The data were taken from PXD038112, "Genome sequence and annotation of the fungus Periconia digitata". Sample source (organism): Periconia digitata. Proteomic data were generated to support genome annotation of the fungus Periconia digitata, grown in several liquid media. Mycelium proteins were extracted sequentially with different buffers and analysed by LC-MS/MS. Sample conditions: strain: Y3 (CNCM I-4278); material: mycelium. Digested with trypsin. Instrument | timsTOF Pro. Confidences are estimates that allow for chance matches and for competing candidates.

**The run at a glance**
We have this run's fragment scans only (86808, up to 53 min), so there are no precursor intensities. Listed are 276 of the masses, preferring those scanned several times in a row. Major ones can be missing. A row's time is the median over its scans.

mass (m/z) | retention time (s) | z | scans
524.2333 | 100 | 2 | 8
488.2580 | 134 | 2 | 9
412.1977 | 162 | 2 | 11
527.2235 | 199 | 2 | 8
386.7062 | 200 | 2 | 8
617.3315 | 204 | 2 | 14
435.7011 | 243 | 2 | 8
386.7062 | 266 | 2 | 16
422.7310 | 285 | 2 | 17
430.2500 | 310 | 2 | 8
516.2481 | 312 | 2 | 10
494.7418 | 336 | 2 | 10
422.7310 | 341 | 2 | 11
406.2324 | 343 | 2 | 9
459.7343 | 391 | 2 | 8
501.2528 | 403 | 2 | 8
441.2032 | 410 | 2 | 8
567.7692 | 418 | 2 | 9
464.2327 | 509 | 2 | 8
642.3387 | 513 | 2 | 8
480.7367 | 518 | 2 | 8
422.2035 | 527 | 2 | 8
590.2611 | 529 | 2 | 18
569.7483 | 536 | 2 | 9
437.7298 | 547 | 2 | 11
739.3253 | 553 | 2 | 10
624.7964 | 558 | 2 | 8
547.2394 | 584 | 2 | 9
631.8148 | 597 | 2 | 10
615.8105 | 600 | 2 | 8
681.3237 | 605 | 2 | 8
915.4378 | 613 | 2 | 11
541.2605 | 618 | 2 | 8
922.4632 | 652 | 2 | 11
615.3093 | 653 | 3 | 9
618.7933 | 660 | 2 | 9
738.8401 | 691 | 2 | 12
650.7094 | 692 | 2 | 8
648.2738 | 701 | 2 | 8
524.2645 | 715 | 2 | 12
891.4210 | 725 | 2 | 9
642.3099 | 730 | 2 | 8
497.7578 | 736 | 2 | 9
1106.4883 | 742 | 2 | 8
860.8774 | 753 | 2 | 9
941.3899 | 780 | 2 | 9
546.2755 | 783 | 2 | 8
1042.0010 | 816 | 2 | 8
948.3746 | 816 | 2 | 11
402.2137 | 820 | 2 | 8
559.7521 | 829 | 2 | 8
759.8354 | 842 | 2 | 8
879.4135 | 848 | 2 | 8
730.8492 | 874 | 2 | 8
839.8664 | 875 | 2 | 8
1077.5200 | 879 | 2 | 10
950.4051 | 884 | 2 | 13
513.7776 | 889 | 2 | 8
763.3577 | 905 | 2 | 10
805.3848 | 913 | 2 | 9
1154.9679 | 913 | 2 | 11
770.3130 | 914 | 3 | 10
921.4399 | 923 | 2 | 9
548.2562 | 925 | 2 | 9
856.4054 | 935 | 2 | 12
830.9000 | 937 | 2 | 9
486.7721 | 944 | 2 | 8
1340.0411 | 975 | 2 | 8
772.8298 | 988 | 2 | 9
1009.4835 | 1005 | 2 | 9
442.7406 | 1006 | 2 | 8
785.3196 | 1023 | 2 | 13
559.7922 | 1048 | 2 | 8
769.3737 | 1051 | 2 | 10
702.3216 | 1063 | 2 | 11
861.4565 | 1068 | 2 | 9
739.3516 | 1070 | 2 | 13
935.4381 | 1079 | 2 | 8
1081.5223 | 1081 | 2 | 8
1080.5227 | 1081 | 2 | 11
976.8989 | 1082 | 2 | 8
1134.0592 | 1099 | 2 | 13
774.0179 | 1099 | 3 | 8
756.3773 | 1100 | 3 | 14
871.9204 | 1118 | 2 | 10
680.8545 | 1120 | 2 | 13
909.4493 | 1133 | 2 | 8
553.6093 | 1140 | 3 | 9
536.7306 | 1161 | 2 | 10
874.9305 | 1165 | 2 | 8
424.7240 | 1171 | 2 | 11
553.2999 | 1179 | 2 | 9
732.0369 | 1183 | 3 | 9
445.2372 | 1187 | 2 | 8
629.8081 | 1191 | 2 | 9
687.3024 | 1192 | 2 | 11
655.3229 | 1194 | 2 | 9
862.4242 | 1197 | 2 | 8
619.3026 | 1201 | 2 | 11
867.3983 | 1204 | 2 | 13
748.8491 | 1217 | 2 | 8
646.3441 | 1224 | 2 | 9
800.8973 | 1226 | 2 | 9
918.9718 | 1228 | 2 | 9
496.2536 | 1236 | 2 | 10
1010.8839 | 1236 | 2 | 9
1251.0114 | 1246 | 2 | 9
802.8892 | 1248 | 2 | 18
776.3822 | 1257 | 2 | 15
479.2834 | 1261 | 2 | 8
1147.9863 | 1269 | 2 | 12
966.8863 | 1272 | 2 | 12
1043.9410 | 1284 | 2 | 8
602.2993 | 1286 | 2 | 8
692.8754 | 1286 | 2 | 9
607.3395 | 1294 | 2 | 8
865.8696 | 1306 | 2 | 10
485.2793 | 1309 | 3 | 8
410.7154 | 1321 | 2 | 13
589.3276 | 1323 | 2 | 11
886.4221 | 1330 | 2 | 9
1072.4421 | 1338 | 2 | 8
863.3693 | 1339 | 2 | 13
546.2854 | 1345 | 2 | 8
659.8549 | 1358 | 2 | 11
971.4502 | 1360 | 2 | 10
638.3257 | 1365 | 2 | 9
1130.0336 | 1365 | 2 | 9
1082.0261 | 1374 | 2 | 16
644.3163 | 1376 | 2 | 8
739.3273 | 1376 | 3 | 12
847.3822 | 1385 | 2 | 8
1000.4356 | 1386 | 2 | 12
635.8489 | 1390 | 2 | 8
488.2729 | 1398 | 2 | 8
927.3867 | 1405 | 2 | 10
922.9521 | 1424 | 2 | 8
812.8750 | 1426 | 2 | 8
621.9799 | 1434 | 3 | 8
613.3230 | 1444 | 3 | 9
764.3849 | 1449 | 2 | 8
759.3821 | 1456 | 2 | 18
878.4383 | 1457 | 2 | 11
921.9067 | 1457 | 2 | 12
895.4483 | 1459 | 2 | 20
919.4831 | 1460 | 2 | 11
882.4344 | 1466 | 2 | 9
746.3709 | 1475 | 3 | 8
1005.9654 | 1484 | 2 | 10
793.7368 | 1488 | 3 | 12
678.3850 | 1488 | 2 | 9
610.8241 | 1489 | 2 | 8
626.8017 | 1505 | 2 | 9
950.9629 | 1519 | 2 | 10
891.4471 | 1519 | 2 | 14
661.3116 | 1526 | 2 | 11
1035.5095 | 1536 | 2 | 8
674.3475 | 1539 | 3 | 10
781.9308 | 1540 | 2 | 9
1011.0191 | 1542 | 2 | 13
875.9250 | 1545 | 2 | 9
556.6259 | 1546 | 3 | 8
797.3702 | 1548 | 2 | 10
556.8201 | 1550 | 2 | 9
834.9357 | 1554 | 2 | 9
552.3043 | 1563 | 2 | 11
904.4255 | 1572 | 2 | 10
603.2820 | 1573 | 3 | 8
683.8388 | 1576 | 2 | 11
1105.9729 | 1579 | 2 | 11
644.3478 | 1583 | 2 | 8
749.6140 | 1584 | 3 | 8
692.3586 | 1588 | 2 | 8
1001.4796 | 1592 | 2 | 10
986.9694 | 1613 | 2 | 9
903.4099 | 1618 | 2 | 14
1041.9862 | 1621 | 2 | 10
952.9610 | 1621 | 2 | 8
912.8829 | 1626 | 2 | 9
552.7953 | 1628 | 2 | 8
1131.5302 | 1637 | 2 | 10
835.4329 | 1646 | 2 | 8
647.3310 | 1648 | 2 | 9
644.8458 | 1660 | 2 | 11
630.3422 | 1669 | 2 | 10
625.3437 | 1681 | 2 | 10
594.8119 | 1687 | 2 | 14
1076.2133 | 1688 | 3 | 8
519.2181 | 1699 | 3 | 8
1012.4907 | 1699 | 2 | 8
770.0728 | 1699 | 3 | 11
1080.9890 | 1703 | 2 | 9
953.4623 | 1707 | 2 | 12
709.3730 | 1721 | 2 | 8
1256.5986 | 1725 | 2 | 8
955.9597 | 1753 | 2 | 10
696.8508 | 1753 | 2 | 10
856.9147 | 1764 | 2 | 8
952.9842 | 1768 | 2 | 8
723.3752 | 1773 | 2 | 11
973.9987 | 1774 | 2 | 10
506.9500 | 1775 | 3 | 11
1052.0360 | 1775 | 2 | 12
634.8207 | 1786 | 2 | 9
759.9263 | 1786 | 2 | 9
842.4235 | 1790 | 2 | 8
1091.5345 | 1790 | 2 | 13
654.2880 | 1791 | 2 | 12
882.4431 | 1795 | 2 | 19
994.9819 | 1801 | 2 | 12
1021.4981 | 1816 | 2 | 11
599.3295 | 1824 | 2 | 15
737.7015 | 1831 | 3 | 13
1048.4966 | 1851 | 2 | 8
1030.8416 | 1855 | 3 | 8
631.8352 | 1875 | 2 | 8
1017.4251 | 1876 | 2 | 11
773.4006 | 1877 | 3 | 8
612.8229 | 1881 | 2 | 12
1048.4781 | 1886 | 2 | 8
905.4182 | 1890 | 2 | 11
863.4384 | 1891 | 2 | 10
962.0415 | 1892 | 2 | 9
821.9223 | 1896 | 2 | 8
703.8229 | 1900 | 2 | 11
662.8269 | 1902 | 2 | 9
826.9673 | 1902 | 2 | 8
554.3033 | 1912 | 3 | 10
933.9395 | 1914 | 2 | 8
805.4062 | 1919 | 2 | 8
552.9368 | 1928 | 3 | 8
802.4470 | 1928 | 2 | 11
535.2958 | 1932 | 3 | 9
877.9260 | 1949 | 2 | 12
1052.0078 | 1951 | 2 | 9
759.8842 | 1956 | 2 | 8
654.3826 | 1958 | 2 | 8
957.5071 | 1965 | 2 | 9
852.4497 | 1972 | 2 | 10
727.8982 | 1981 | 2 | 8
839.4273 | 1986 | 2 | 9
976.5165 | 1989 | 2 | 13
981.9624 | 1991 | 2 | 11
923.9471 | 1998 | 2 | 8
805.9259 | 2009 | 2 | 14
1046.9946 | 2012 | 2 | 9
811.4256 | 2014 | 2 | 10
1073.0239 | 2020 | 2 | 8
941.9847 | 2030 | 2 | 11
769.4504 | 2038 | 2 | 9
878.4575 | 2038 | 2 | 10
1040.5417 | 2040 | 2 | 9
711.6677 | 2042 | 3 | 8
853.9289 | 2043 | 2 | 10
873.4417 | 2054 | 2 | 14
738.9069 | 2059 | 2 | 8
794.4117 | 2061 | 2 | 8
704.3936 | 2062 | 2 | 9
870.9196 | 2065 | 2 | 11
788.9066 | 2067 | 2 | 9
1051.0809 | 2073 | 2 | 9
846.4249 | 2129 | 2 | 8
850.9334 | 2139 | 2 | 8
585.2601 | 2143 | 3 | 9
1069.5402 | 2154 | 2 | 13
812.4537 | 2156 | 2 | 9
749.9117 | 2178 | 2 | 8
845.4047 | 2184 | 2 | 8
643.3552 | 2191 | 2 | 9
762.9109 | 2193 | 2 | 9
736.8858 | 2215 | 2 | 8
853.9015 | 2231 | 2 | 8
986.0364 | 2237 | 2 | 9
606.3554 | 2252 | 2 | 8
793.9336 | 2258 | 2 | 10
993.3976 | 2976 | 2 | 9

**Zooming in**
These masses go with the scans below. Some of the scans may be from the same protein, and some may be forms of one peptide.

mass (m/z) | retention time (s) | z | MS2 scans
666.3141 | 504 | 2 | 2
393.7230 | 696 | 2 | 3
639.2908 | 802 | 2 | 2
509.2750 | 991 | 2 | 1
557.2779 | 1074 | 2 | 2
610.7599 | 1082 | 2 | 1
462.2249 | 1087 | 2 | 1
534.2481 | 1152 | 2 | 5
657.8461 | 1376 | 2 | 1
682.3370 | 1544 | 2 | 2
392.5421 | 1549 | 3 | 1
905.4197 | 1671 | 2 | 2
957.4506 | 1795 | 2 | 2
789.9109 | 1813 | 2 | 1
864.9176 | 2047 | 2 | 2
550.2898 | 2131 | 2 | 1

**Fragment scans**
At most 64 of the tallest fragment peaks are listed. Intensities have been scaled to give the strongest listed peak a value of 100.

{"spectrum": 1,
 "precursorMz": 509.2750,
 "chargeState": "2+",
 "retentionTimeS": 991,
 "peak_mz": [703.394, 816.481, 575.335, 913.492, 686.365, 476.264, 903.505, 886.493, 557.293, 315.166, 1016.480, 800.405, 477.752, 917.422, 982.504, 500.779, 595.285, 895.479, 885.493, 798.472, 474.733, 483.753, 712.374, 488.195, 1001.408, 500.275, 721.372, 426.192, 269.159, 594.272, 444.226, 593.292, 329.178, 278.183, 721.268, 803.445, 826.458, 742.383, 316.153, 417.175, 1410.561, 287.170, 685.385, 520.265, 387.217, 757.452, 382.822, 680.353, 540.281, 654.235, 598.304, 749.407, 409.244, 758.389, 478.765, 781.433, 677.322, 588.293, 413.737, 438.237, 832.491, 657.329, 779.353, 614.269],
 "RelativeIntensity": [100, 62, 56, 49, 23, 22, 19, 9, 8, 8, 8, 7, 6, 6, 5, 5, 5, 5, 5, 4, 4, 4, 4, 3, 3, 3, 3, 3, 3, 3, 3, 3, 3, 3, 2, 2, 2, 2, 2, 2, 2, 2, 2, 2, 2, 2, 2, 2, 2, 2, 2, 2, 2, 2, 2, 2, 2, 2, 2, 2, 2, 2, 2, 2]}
Leading candidate: NSLQVSELK
Confidence: firm, 99%
Close rivals: none found
Annotated peaks: 287.17 -> a3+, 315.17 -> b3+, 329.18 -> int. SLQ, 426.19 -> b4-NH3+, 476.26 -> y4+, 500.28 -> prec-H2O++, 500.78 -> prec-NH3++, 575.34 -> y5+, 685.39 -> y6-H2O+, 686.37 -> y6-NH3+, 703.39 -> y6+, 798.47 -> y7-H2O+, 816.48 -> y7+, 885.49 -> y8-H2O+, 886.49 -> y8-NH3+, 903.51 -> y8+

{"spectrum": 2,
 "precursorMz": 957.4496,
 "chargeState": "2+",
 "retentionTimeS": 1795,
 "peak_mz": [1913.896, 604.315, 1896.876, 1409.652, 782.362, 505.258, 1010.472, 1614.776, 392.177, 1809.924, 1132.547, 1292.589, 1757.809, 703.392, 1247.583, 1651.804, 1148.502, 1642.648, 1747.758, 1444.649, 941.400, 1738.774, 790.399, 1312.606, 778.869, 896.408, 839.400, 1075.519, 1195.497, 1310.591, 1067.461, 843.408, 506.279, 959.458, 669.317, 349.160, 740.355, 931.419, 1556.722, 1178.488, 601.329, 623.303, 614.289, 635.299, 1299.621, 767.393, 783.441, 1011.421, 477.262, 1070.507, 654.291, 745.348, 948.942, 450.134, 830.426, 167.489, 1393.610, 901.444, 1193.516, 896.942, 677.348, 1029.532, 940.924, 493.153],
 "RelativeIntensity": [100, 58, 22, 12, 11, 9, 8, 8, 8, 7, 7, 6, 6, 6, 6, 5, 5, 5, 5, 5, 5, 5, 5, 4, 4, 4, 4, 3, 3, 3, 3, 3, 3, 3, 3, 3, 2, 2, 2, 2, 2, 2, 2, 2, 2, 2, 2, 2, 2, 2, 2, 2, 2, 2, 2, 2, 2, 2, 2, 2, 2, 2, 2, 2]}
Leading candidate: LDYIYNGGNGGSVPFNAR
Confidence: firm, 99%
Close rivals: none found
Annotated peaks: 392.18 -> b3+, 505.26 -> b4+, 604.32 -> y5+, 703.39 -> y6+, 782.36 -> b6+, 790.40 -> y7+, 830.43 -> y8-NH3+, 839.40 -> b7+, 843.41 -> y16++, 896.41 -> b8+, 948.94 -> prec-NH3++, 1010.47 -> b9+, 1067.46 -> b10+, 1075.52 -> y11+, 1132.55 -> y12+, 1193.52 -> b12-H2O+, 1292.59 -> b13-H2O+, 1310.59 -> b13+, 1409.65 -> y14+, 1913.90 -> prec+

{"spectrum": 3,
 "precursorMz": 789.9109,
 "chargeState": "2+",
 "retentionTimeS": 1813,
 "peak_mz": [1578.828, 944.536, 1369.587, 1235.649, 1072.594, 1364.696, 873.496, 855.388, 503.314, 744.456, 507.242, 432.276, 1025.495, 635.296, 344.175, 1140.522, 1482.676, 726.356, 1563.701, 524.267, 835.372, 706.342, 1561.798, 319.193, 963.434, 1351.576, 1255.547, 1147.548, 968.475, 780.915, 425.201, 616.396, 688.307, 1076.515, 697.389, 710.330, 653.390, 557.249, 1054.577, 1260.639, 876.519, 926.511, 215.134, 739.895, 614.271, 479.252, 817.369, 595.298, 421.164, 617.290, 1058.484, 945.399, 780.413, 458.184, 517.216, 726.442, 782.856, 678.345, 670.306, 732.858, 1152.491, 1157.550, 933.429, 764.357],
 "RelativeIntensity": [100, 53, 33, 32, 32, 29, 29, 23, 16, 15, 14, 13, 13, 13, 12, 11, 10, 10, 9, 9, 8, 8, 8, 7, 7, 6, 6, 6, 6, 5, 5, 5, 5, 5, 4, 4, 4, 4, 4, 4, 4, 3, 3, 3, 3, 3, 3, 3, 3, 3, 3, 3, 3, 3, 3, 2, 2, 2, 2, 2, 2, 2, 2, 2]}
Leading candidate: TLEYQAEQLALATK
Confidence: firm, 99%
Close rivals: none found
Annotated peaks: 215.13 -> b2+, 319.19 -> y3+, 344.18 -> b3+, 432.28 -> y4+, 503.31 -> y5+, 507.24 -> b4+, 616.40 -> y6+, 617.29 -> b5-H2O+, 635.30 -> b5+, 706.34 -> b6+, 726.44 -> y7-H2O+, 744.46 -> y7+, 780.92 -> prec-H2O++, 817.37 -> b7-H2O+, 835.37 -> b7+, 873.50 -> y8+, 926.51 -> y9-H2O+, 944.54 -> y9+, 963.43 -> b8+, 1054.58 -> y10-H2O+, 1072.59 -> y10+, 1076.52 -> b9+, 1147.55 -> b10+, 1235.65 -> y11+, 1260.64 -> b11+, 1364.70 -> y12+, 1578.83 -> prec+

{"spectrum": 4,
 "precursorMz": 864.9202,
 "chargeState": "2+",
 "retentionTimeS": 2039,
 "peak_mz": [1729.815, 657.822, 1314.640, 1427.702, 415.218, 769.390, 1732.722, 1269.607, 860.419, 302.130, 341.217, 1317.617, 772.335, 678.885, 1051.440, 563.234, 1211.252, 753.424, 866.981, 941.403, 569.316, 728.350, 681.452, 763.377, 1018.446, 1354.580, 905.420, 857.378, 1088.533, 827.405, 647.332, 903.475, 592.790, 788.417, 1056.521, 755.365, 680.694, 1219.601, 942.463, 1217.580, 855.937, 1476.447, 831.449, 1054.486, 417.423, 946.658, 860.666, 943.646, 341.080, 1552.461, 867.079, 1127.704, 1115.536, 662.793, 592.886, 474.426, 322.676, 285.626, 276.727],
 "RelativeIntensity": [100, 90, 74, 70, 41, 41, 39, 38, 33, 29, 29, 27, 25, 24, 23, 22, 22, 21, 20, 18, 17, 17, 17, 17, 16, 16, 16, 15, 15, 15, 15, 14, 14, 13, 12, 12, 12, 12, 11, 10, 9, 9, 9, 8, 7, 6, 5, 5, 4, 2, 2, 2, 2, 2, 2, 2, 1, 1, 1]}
Leading candidate: SDVLPYLDGEAPMPPK
Confidence: good, 90%
Close rivals: none found
Annotated peaks: 302.13 -> b3+, 341.22 -> y3+, 415.22 -> b4+, 569.32 -> y5+, 657.82 -> y12++, 769.39 -> y7+, 788.42 -> b7+, 942.46 -> b9-H2O+, 1217.58 -> y11+, 1314.64 -> y12+, 1427.70 -> y13+

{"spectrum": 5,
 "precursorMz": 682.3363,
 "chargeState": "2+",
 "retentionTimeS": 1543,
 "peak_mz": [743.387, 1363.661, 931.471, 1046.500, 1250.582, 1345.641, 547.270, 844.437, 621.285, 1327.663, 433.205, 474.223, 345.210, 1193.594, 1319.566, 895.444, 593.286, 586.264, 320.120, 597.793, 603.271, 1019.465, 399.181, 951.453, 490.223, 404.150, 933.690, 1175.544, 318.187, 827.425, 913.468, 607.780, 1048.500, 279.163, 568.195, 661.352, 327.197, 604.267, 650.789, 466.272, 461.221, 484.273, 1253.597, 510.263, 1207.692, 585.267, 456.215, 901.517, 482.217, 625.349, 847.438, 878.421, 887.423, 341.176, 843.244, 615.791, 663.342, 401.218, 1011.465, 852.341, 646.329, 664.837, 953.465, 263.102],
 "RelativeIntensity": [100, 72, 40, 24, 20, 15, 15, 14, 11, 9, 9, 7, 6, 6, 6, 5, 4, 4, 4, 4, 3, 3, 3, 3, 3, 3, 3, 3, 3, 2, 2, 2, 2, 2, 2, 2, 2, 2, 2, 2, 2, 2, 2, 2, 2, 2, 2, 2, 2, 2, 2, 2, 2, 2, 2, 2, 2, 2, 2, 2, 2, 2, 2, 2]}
Leading candidate: LGFDSTPVSDPTK
Confidence: firm, 99%
Close rivals: none found
Annotated peaks: 263.10 -> int. FD, 320.12 -> int. GFD, 327.20 -> y3-H2O+, 345.21 -> y3+, 433.21 -> b4+, 547.27 -> y5+, 593.29 -> a6+, 603.27 -> b6-H2O+, 621.29 -> b6+, 646.33 -> y6+, 743.39 -> y7+, 844.44 -> y8+, 913.47 -> y9-H2O+, 931.47 -> y9+, 1019.47 -> b10+, 1046.50 -> y10+, 1175.54 -> y11-H2O+, 1250.58 -> y12+, 1363.66 -> prec+

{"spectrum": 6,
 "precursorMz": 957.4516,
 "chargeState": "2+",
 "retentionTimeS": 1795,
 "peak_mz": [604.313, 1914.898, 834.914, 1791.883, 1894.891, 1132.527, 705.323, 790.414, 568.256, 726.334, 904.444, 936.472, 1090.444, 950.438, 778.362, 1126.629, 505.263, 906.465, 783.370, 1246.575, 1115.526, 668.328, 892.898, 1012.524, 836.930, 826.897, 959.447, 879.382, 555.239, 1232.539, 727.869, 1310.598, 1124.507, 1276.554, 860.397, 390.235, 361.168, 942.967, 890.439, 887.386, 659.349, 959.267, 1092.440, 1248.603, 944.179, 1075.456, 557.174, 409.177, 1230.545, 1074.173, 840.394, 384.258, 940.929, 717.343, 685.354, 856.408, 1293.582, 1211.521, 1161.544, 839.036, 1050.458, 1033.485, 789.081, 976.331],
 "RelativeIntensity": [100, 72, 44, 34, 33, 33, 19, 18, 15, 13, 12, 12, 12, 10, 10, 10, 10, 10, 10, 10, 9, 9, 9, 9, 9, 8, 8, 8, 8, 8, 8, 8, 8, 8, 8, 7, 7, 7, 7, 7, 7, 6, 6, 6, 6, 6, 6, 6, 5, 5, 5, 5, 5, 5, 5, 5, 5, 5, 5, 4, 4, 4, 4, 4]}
The same precursor as scan 2 and at about the same time. Shared peaks include scan 2's b4+, b13+, y5+, y7+ and y12+.
Leading candidate: LDYIYNGGNGGSVPFNAR
Confidence: good, 90%
Close rivals: none found
Annotated peaks: 505.26 -> b4+, 555.24 -> int. DYIY, 604.31 -> y5+, 668.33 -> b5+, 705.32 -> y14++, 790.41 -> y7+, 879.38 -> b8-NH3+, 904.44 -> y9+, 1050.46 -> b10-NH3+, 1115.53 -> y12-NH3+, 1124.51 -> b11+, 1132.53 -> y12+, 1211.52 -> b12+, 1246.58 -> y13+, 1293.58 -> b13-NH3+, 1310.60 -> b13+

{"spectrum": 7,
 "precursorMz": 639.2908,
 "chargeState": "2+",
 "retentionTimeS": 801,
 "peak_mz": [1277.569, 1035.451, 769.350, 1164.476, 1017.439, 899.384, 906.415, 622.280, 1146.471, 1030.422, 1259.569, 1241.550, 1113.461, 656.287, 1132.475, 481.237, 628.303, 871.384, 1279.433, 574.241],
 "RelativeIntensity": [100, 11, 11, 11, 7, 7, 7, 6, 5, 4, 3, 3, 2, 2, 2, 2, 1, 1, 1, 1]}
Leading candidate: LEEHFNEMTK
Confidence: firm, 99%
Close rivals: none found
Annotated peaks: 574.24 -> y9-NH3++, 622.28 -> y5+, 769.35 -> y6+, 871.38 -> a7+, 899.38 -> b7+, 906.42 -> y7+, 1017.44 -> y8-H2O+, 1030.42 -> b8+, 1035.45 -> y8+, 1113.46 -> b9-H2O+, 1146.47 -> y9-H2O+, 1277.57 -> prec+

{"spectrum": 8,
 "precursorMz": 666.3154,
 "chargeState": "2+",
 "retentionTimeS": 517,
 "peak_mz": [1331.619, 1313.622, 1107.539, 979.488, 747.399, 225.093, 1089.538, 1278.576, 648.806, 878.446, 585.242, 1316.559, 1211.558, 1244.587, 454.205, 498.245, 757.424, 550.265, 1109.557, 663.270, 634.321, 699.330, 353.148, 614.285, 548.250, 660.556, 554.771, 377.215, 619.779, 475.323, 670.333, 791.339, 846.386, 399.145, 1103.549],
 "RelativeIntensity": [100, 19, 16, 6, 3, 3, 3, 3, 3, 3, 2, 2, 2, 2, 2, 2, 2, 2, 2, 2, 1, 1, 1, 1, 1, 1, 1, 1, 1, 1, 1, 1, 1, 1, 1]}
Leading candidate: SHQTMLQETTR
Confidence: firm, 99%
Close rivals: none found
Annotated peaks: 377.22 -> y3+, 454.21 -> b4+, 585.24 -> b5+, 614.29 -> y10-NH3++, 634.32 -> y5+, 747.40 -> y6+, 878.45 -> y7+, 979.49 -> y8+, 1089.54 -> y9-H2O+, 1107.54 -> y9+, 1244.59 -> y10+

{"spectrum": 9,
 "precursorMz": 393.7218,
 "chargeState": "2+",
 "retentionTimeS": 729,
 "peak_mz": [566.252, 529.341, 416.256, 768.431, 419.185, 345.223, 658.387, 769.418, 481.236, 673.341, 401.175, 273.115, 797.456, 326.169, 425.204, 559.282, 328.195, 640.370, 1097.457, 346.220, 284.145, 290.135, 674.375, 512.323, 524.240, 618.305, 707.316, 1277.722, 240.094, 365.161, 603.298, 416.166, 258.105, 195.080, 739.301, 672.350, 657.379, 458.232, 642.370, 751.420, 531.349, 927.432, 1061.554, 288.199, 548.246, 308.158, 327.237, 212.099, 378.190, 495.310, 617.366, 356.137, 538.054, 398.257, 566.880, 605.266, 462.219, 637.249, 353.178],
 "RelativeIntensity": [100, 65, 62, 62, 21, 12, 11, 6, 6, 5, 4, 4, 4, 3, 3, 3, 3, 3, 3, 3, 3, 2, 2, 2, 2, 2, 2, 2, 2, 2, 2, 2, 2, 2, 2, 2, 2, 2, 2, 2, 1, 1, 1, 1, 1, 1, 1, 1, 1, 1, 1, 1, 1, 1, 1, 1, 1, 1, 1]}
Leading candidate: QELAGIR
Confidence: firm, 99%
Close rivals: none found
Annotated peaks: 240.09 -> b2-H2O+, 258.11 -> b2+, 288.20 -> y2+, 328.20 -> y3-NH3+, 345.22 -> y3+, 353.18 -> b3-H2O+, 416.26 -> y4+, 425.20 -> b4-NH3+, 481.24 -> b5-H2O+, 529.34 -> y5+, 640.37 -> y6-H2O+, 658.39 -> y6+

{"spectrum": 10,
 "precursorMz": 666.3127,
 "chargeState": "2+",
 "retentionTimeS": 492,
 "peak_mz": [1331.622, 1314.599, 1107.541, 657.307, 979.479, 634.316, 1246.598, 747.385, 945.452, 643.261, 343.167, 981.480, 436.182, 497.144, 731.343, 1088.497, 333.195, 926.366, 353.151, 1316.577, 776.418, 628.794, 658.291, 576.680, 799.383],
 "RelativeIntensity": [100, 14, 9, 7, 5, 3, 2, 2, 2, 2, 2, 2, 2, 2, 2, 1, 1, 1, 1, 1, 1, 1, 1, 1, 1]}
Same precursor as scan 8 and at about the same time. The peaks in common include scan 8's y5+, y6+, y8+ and y9+.
Leading candidate: SHQTMLQETTR
Confidence: good, 90%
Close rivals: none found
Annotated peaks: 353.15 -> b3+, 436.18 -> b4-H2O+, 634.32 -> y5+, 657.31 -> prec-H2O++, 747.39 -> y6+, 979.48 -> y8+, 1107.54 -> y9+, 1331.62 -> prec+

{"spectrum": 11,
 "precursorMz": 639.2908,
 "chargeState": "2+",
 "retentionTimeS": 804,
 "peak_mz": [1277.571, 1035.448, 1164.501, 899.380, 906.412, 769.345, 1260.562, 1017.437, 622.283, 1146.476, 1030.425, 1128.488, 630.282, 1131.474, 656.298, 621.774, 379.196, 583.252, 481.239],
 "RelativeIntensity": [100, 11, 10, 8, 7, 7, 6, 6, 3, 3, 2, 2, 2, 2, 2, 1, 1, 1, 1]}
Same precursor as scan 7 and at about the same time. Recurring here: that scan's b7+, b8+, y5+, y6+, y7+ and y8+.
Leading candidate: LEEHFNEMTK
Confidence: firm, 99%
Close rivals: none found
Annotated peaks: 379.20 -> y3+, 622.28 -> y5+, 630.28 -> prec-H2O++, 656.30 -> b5+, 769.35 -> y6+, 899.38 -> b7+, 906.41 -> y7+, 1017.44 -> y8-H2O+, 1030.43 -> b8+, 1035.45 -> y8+, 1131.47 -> b9+, 1146.48 -> y9-H2O+, 1164.50 -> y9+, 1277.57 -> prec+

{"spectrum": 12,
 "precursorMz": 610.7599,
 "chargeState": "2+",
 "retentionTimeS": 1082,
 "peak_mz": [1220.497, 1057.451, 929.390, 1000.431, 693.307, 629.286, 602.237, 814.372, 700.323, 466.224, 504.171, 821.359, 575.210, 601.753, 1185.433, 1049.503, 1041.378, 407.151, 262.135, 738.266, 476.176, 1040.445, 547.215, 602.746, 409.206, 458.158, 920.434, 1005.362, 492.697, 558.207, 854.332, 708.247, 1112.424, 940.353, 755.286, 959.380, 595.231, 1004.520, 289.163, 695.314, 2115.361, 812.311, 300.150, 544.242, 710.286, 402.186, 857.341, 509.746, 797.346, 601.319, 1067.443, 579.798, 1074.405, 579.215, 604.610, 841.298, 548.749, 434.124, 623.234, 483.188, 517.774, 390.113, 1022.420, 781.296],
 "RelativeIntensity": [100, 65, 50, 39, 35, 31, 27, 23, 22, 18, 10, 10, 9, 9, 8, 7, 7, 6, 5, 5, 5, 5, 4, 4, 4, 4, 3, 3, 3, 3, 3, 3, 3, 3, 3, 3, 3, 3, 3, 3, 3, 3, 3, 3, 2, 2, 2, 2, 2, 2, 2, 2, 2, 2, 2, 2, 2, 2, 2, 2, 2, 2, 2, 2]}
Leading candidate: YGADNAYGFDK
Confidence: firm, 99%
Close rivals: none found
Annotated peaks: 262.14 -> y2+, 407.15 -> b4+, 409.21 -> y3+, 466.22 -> y4+, 504.17 -> b5-NH3+, 575.21 -> b6-NH3+, 601.75 -> prec-H2O++, 602.24 -> prec-NH3++, 629.29 -> y5+, 700.32 -> y6+, 738.27 -> b7-NH3+, 755.29 -> b7+, 797.35 -> y7-NH3+, 812.31 -> b8+, 814.37 -> y7+, 929.39 -> y8+, 959.38 -> b9+, 1000.43 -> y9+, 1057.45 -> y10+, 1074.41 -> b10+

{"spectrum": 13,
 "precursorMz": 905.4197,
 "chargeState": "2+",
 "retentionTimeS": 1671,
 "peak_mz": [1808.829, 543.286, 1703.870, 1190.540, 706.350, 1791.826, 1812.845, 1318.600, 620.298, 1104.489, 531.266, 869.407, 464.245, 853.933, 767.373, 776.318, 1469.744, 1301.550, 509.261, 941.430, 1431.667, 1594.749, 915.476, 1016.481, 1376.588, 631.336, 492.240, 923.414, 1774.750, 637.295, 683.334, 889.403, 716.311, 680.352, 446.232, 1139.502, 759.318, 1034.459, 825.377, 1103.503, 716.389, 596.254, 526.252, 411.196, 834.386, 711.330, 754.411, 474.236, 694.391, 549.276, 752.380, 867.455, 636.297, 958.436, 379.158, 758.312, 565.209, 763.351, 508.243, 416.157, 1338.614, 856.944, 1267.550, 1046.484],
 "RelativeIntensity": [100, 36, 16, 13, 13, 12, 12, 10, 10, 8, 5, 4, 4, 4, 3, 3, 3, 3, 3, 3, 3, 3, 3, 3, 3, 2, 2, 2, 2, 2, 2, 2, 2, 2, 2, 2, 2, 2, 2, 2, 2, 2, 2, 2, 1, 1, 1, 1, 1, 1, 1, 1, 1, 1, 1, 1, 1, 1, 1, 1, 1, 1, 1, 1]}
Leading candidate: ASGYLQSSFYYPNQGK
Confidence: firm, 99%
Close rivals: none found
Annotated peaks: 379.16 -> b4+, 446.23 -> y4+, 464.25 -> a5+, 474.24 -> b5-H2O+, 492.24 -> b5+, 526.25 -> y5-NH3+, 543.29 -> y5+, 620.30 -> b6+, 706.35 -> y6+, 869.41 -> y7+, 923.41 -> b9-H2O+, 941.43 -> b9+, 1016.48 -> y8+, 1103.50 -> y9+, 1104.49 -> b10+, 1190.54 -> y10+, 1267.55 -> b11+, 1318.60 -> y11+, 1431.67 -> y12+, 1594.75 -> y13+

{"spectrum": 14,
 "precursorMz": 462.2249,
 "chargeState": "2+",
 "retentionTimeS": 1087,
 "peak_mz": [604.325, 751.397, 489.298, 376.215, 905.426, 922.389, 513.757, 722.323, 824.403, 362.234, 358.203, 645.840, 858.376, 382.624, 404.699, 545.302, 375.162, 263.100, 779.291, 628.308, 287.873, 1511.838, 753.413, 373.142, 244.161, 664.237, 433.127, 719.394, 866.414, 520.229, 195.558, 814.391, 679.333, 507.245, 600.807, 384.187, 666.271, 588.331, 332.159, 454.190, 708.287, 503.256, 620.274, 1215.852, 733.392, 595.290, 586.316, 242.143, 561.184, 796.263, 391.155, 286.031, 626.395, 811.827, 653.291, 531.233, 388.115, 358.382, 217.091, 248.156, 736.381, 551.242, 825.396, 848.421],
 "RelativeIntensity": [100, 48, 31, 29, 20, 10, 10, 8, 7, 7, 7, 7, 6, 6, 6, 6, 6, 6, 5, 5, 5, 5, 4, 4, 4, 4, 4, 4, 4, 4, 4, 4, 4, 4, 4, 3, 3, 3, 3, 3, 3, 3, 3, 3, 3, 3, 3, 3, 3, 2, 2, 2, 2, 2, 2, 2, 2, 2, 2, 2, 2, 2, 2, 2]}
Leading candidate: GDFDIAGTK
Confidence: firm, 99%
Close rivals: none found
Annotated peaks: 248.16 -> y2+, 263.10 -> int. DF, 358.20 -> y4-H2O+, 376.22 -> y4+, 489.30 -> y5+, 586.32 -> y6-H2O+, 604.33 -> y6+, 733.39 -> y7-H2O+, 751.40 -> y7+, 866.41 -> y8+

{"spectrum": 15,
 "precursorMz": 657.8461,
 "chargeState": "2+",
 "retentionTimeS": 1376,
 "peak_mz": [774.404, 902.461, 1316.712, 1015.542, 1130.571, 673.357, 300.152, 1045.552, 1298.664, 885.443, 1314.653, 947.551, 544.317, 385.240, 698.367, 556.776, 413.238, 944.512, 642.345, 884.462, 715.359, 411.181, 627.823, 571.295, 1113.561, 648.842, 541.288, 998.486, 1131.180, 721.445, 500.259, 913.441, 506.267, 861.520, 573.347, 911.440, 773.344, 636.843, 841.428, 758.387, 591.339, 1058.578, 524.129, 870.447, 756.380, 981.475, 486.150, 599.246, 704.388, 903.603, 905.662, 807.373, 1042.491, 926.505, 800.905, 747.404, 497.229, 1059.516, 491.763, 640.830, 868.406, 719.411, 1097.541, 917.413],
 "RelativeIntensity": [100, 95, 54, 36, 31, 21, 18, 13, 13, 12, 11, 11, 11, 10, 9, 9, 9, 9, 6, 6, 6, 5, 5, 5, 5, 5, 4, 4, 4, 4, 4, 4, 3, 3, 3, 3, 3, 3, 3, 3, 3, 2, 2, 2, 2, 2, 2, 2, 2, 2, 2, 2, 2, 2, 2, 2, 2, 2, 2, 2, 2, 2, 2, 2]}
Leading candidate: ALDIQTENAIAR
Confidence: firm, 99%
Close rivals: none found
Annotated peaks: 300.15 -> b3+, 385.24 -> a4+, 413.24 -> b4+, 541.29 -> b5+, 544.32 -> y5+, 556.78 -> y10-H2O++, 642.35 -> b6+, 648.84 -> prec-H2O++, 673.36 -> y6+, 774.40 -> y7+, 868.41 -> b8-NH3+, 884.46 -> y8-H2O+, 885.44 -> y8-NH3+, 902.46 -> y8+, 1015.54 -> y9+, 1113.56 -> y10-NH3+, 1130.57 -> y10+

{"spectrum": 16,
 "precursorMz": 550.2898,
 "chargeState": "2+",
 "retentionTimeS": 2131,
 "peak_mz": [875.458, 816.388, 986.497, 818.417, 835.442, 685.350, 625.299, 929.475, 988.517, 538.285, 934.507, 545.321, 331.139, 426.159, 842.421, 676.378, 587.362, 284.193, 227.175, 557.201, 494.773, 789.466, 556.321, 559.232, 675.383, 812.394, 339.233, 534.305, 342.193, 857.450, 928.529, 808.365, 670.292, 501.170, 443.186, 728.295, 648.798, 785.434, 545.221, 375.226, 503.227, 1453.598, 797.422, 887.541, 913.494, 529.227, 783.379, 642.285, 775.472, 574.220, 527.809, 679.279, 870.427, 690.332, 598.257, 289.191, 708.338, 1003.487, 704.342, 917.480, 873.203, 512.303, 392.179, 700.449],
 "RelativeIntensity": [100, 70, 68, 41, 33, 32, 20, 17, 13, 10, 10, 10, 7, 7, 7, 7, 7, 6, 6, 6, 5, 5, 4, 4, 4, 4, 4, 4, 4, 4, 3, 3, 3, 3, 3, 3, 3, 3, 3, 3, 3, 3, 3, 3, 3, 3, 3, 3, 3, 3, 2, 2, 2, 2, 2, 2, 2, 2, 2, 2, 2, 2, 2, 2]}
Leading candidate: LGIMFYDIK
Confidence: firm, 99%
Close rivals: none found
Annotated peaks: 284.19 -> b3+, 375.23 -> y3+, 392.18 -> int. YDI, 538.29 -> y4+, 557.20 -> int. MFYD, 685.35 -> y5+, 816.39 -> y6+, 929.48 -> y7+, 986.50 -> y8+

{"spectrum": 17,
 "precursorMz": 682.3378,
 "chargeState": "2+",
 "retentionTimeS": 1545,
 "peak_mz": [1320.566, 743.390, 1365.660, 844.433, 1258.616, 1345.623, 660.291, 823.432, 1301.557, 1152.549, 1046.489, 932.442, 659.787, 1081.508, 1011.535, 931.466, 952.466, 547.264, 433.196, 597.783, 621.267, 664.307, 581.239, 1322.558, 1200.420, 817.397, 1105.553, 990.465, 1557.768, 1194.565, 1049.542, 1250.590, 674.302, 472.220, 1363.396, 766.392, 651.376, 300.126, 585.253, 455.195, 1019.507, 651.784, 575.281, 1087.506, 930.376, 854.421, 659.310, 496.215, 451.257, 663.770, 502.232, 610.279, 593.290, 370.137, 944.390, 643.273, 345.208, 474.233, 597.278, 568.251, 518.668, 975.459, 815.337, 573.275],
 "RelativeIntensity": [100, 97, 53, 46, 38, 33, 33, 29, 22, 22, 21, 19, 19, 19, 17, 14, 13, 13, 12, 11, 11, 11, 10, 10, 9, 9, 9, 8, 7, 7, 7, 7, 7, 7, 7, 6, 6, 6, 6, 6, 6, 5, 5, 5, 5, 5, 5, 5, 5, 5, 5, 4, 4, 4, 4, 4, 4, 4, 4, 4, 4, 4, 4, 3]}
Same precursor as scan 5 and at about the same time. The peaks in common include that scan's b4+, y3+, y5+, y7+, y8+, y9+, y10+ and y12+.
Leading candidate: LGFDSTPVSDPTK
Confidence: firm, 99%
Close rivals: none found
Annotated peaks: 345.21 -> y3+, 433.20 -> b4+, 502.23 -> b5-H2O+, 547.26 -> y5+, 597.28 -> y11++, 743.39 -> y7+, 817.40 -> b8+, 844.43 -> y8+, 931.47 -> y9+, 1046.49 -> y10+, 1250.59 -> y12+

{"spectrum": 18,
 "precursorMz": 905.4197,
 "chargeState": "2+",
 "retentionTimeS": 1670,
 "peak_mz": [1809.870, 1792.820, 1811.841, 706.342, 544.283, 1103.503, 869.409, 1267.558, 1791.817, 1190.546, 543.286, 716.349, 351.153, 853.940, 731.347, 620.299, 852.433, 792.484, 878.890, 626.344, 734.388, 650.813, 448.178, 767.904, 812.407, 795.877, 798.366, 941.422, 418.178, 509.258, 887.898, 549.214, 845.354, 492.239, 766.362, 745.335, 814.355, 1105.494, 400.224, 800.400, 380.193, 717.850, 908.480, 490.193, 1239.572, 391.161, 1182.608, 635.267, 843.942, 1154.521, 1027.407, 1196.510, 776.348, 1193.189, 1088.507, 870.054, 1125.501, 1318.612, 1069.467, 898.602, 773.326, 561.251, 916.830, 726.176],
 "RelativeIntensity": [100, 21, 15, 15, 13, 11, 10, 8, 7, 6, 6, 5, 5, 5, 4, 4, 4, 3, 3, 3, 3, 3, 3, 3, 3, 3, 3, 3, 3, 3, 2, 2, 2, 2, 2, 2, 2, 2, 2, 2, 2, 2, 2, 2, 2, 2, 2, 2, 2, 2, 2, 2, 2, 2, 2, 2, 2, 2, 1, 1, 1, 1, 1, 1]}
The same precursor as scan 13 and at about the same time. The peaks in common include scan 13's b9+, b11+, y5+, y6+, y7+, y9+, y10+ and y11+.
Leading candidate: ASGYLQSSFYYPNQGK
Confidence: good, 90%
Close rivals: none found
Annotated peaks: 492.24 -> b5+, 543.29 -> y5+, 620.30 -> b6+, 650.81 -> y11-H2O++, 706.34 -> y6+, 716.35 -> y12++, 776.35 -> b8-H2O+, 869.41 -> y7+, 941.42 -> b9+, 1103.50 -> y9+, 1190.55 -> y10+, 1267.56 -> b11+, 1318.61 -> y11+

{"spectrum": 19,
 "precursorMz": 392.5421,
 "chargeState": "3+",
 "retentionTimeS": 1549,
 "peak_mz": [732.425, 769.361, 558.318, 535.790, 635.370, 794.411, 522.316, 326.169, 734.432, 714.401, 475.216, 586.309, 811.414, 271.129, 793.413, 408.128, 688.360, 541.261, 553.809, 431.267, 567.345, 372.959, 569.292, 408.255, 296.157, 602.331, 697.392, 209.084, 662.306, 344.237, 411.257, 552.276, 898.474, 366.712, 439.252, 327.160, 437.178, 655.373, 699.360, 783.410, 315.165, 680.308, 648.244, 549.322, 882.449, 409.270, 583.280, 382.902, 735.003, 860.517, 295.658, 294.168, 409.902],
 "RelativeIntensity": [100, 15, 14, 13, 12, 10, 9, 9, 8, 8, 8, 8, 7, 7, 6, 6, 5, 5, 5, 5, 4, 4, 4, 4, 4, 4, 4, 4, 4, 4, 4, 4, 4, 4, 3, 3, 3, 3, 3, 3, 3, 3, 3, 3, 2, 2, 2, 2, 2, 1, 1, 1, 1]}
Leading candidate: AEDKPLDLFK
Confidence: firm, 99%
Close rivals: none found
Annotated peaks: 271.13 -> b5++, 326.17 -> int. PLD, 366.71 -> y6++, 439.25 -> int. PLDL, 541.26 -> b5+, 635.37 -> y5+, 714.40 -> y6-H2O+, 732.43 -> y6+, 769.36 -> b7+, 860.52 -> y7+, 882.45 -> b8+

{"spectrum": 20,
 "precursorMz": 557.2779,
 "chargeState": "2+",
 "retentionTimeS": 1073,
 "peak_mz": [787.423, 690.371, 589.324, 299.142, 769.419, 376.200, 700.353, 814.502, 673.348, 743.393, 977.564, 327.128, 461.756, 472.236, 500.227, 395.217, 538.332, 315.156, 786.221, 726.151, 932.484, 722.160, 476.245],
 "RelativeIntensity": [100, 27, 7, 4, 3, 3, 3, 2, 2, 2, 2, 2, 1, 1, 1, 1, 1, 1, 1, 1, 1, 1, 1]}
Leading candidate: YYPTTEALR
Confidence: good, 90%
Close rivals: none found
Annotated peaks: 299.14 -> a2+, 327.13 -> b2+, 589.32 -> y5+, 673.35 -> y6-NH3+, 690.37 -> y6+, 769.42 -> y7-H2O+, 787.42 -> y7+, 932.48 -> y8-H2O+

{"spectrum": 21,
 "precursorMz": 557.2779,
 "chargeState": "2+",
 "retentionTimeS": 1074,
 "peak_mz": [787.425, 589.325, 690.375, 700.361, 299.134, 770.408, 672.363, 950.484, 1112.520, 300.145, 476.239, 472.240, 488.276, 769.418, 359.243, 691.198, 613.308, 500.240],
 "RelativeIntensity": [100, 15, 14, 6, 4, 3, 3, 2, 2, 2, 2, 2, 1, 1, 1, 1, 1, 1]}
The same precursor as scan 20 and at about the same time. Recurring here: scan 20's y5+, y6+ and y7+.
Leading candidate: YYPTTEALR
Confidence: firm, 99%
Close rivals: none found
Annotated peaks: 299.13 -> a2+, 359.24 -> y3+, 488.28 -> y4+, 589.33 -> y5+, 672.36 -> y6-H2O+, 690.38 -> y6+, 769.42 -> y7-H2O+, 770.41 -> y7-NH3+, 787.43 -> y7+, 950.48 -> y8+

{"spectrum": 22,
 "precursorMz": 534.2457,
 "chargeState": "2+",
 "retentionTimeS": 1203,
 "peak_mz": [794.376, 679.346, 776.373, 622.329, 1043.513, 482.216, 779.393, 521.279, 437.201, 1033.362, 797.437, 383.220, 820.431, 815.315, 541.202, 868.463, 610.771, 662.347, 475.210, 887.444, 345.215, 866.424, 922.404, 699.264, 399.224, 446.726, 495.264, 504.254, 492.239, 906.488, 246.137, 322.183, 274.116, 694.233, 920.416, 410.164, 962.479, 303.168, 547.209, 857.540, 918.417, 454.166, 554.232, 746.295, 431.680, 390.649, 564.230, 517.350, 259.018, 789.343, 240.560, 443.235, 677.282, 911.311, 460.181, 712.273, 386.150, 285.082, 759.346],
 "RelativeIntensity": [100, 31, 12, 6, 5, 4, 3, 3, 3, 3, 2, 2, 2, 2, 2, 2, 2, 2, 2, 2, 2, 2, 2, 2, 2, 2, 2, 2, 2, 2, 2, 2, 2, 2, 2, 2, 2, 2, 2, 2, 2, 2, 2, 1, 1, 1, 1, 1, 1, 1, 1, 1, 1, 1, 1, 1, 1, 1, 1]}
Leading candidate: SWDGTQAFR
Confidence: firm, 99%
Close rivals: none found
Annotated peaks: 274.12 -> b2+, 322.18 -> y2+, 460.18 -> int. WDGT, 482.22 -> y8-NH3++, 504.25 -> y4-NH3+, 521.28 -> y4+, 547.21 -> b5+, 622.33 -> y5+, 679.35 -> y6+, 794.38 -> y7+

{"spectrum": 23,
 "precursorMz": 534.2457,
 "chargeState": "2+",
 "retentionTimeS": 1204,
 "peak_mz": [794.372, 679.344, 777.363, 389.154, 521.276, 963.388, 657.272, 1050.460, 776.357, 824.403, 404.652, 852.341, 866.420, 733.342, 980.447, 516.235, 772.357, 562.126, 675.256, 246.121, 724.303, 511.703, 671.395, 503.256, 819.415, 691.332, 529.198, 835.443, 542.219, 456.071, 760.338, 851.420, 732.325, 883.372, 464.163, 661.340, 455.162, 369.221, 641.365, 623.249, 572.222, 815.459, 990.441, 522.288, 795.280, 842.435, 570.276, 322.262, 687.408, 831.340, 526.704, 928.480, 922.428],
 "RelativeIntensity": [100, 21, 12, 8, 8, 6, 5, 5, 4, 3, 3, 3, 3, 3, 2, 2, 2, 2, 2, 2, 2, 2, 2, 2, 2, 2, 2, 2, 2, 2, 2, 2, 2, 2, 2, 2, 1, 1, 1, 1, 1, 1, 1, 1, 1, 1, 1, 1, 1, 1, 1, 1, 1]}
Same precursor as scan 22 and at about the same time. The peaks in common include that scan's y4+, y6+ and y7+.
Leading candidate: SWDGTQAFR
Confidence: firm, 98%
Close rivals: none found
Annotated peaks: 246.12 -> a2+, 521.28 -> y4+, 529.20 -> b5-H2O+, 657.27 -> b6-H2O+, 661.34 -> y6-H2O+, 679.34 -> y6+, 776.36 -> y7-H2O+, 777.36 -> y7-NH3+, 794.37 -> y7+, 980.45 -> y8+

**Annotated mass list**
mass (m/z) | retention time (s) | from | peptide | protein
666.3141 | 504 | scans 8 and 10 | SHQTMLQETTR | Uncharacterized protein (A0A9W4XR09)
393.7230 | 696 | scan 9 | QELAGIR | Uncharacterized protein (A0A9W4XR09)
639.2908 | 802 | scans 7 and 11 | LEEHFNEMTK | Uncharacterized protein (A0A9W4XR09)
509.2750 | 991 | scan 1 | NSLQVSELK | Amine oxidase (A0A9W4U956)
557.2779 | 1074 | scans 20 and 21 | YYPTTEALR | Amine oxidase (A0A9W4U956)
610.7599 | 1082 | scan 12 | YGADNAYGFDK | Amine oxidase (A0A9W4U956)
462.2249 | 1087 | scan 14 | GDFDIAGTK | Amine oxidase (A0A9W4U956)
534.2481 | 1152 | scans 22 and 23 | SWDGTQAFR | Amine oxidase (A0A9W4U956)
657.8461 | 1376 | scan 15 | ALDIQTENAIAR | Cwf18 pre-mRNA splicing factor (A0A9W4UPE4)
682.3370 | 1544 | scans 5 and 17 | LGFDSTPVSDPTK | Cwf18 pre-mRNA splicing factor (A0A9W4UPE4)
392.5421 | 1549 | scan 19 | AEDKPLDLFK | Cwf18 pre-mRNA splicing factor (A0A9W4UPE4)
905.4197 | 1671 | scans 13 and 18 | ASGYLQSSFYYPNQGK | Amine oxidase (A0A9W4U956)
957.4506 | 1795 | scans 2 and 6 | LDYIYNGGNGGSVPFNAR | Amine oxidase (A0A9W4U956)
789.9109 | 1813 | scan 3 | TLEYQAEQLALATK | Cwf18 pre-mRNA splicing factor (A0A9W4UPE4)
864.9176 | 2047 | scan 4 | SDVLPYLDGEAPMPPK | Amine oxidase (A0A9W4U956)
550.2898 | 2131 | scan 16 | LGIMFYDIK | Amine oxidase (A0A9W4U956)

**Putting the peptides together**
- Scans 1, 2, 4, 6, 12, 13, 14, 16, 18, 20, 21, 22 and 23: 9 peptides of Amine oxidase (PDIGIT_LOCUS4924, A0A9W4U956). These scans cover residues 110-125, 160-177, 230-238, 281-289, 363-371, 462-472, 512-527 and 549-566 of its 784 residues.
- Scans 3, 5, 15, 17 and 19: 4 peptides of Cwf18 pre-mRNA splicing factor (PDIGIT_LOCUS11691, A0A9W4UPE4). These scans cover residues 79-105, 113-122 and 142-153 of its 209 residues.
- Scans 7, 8, 9, 10 and 11: 3 peptides of Uncharacterized protein (PDIGIT_LOCUS7398, A0A9W4XR09). These scans cover residues 90-110 and 114-120 of its 137 residues.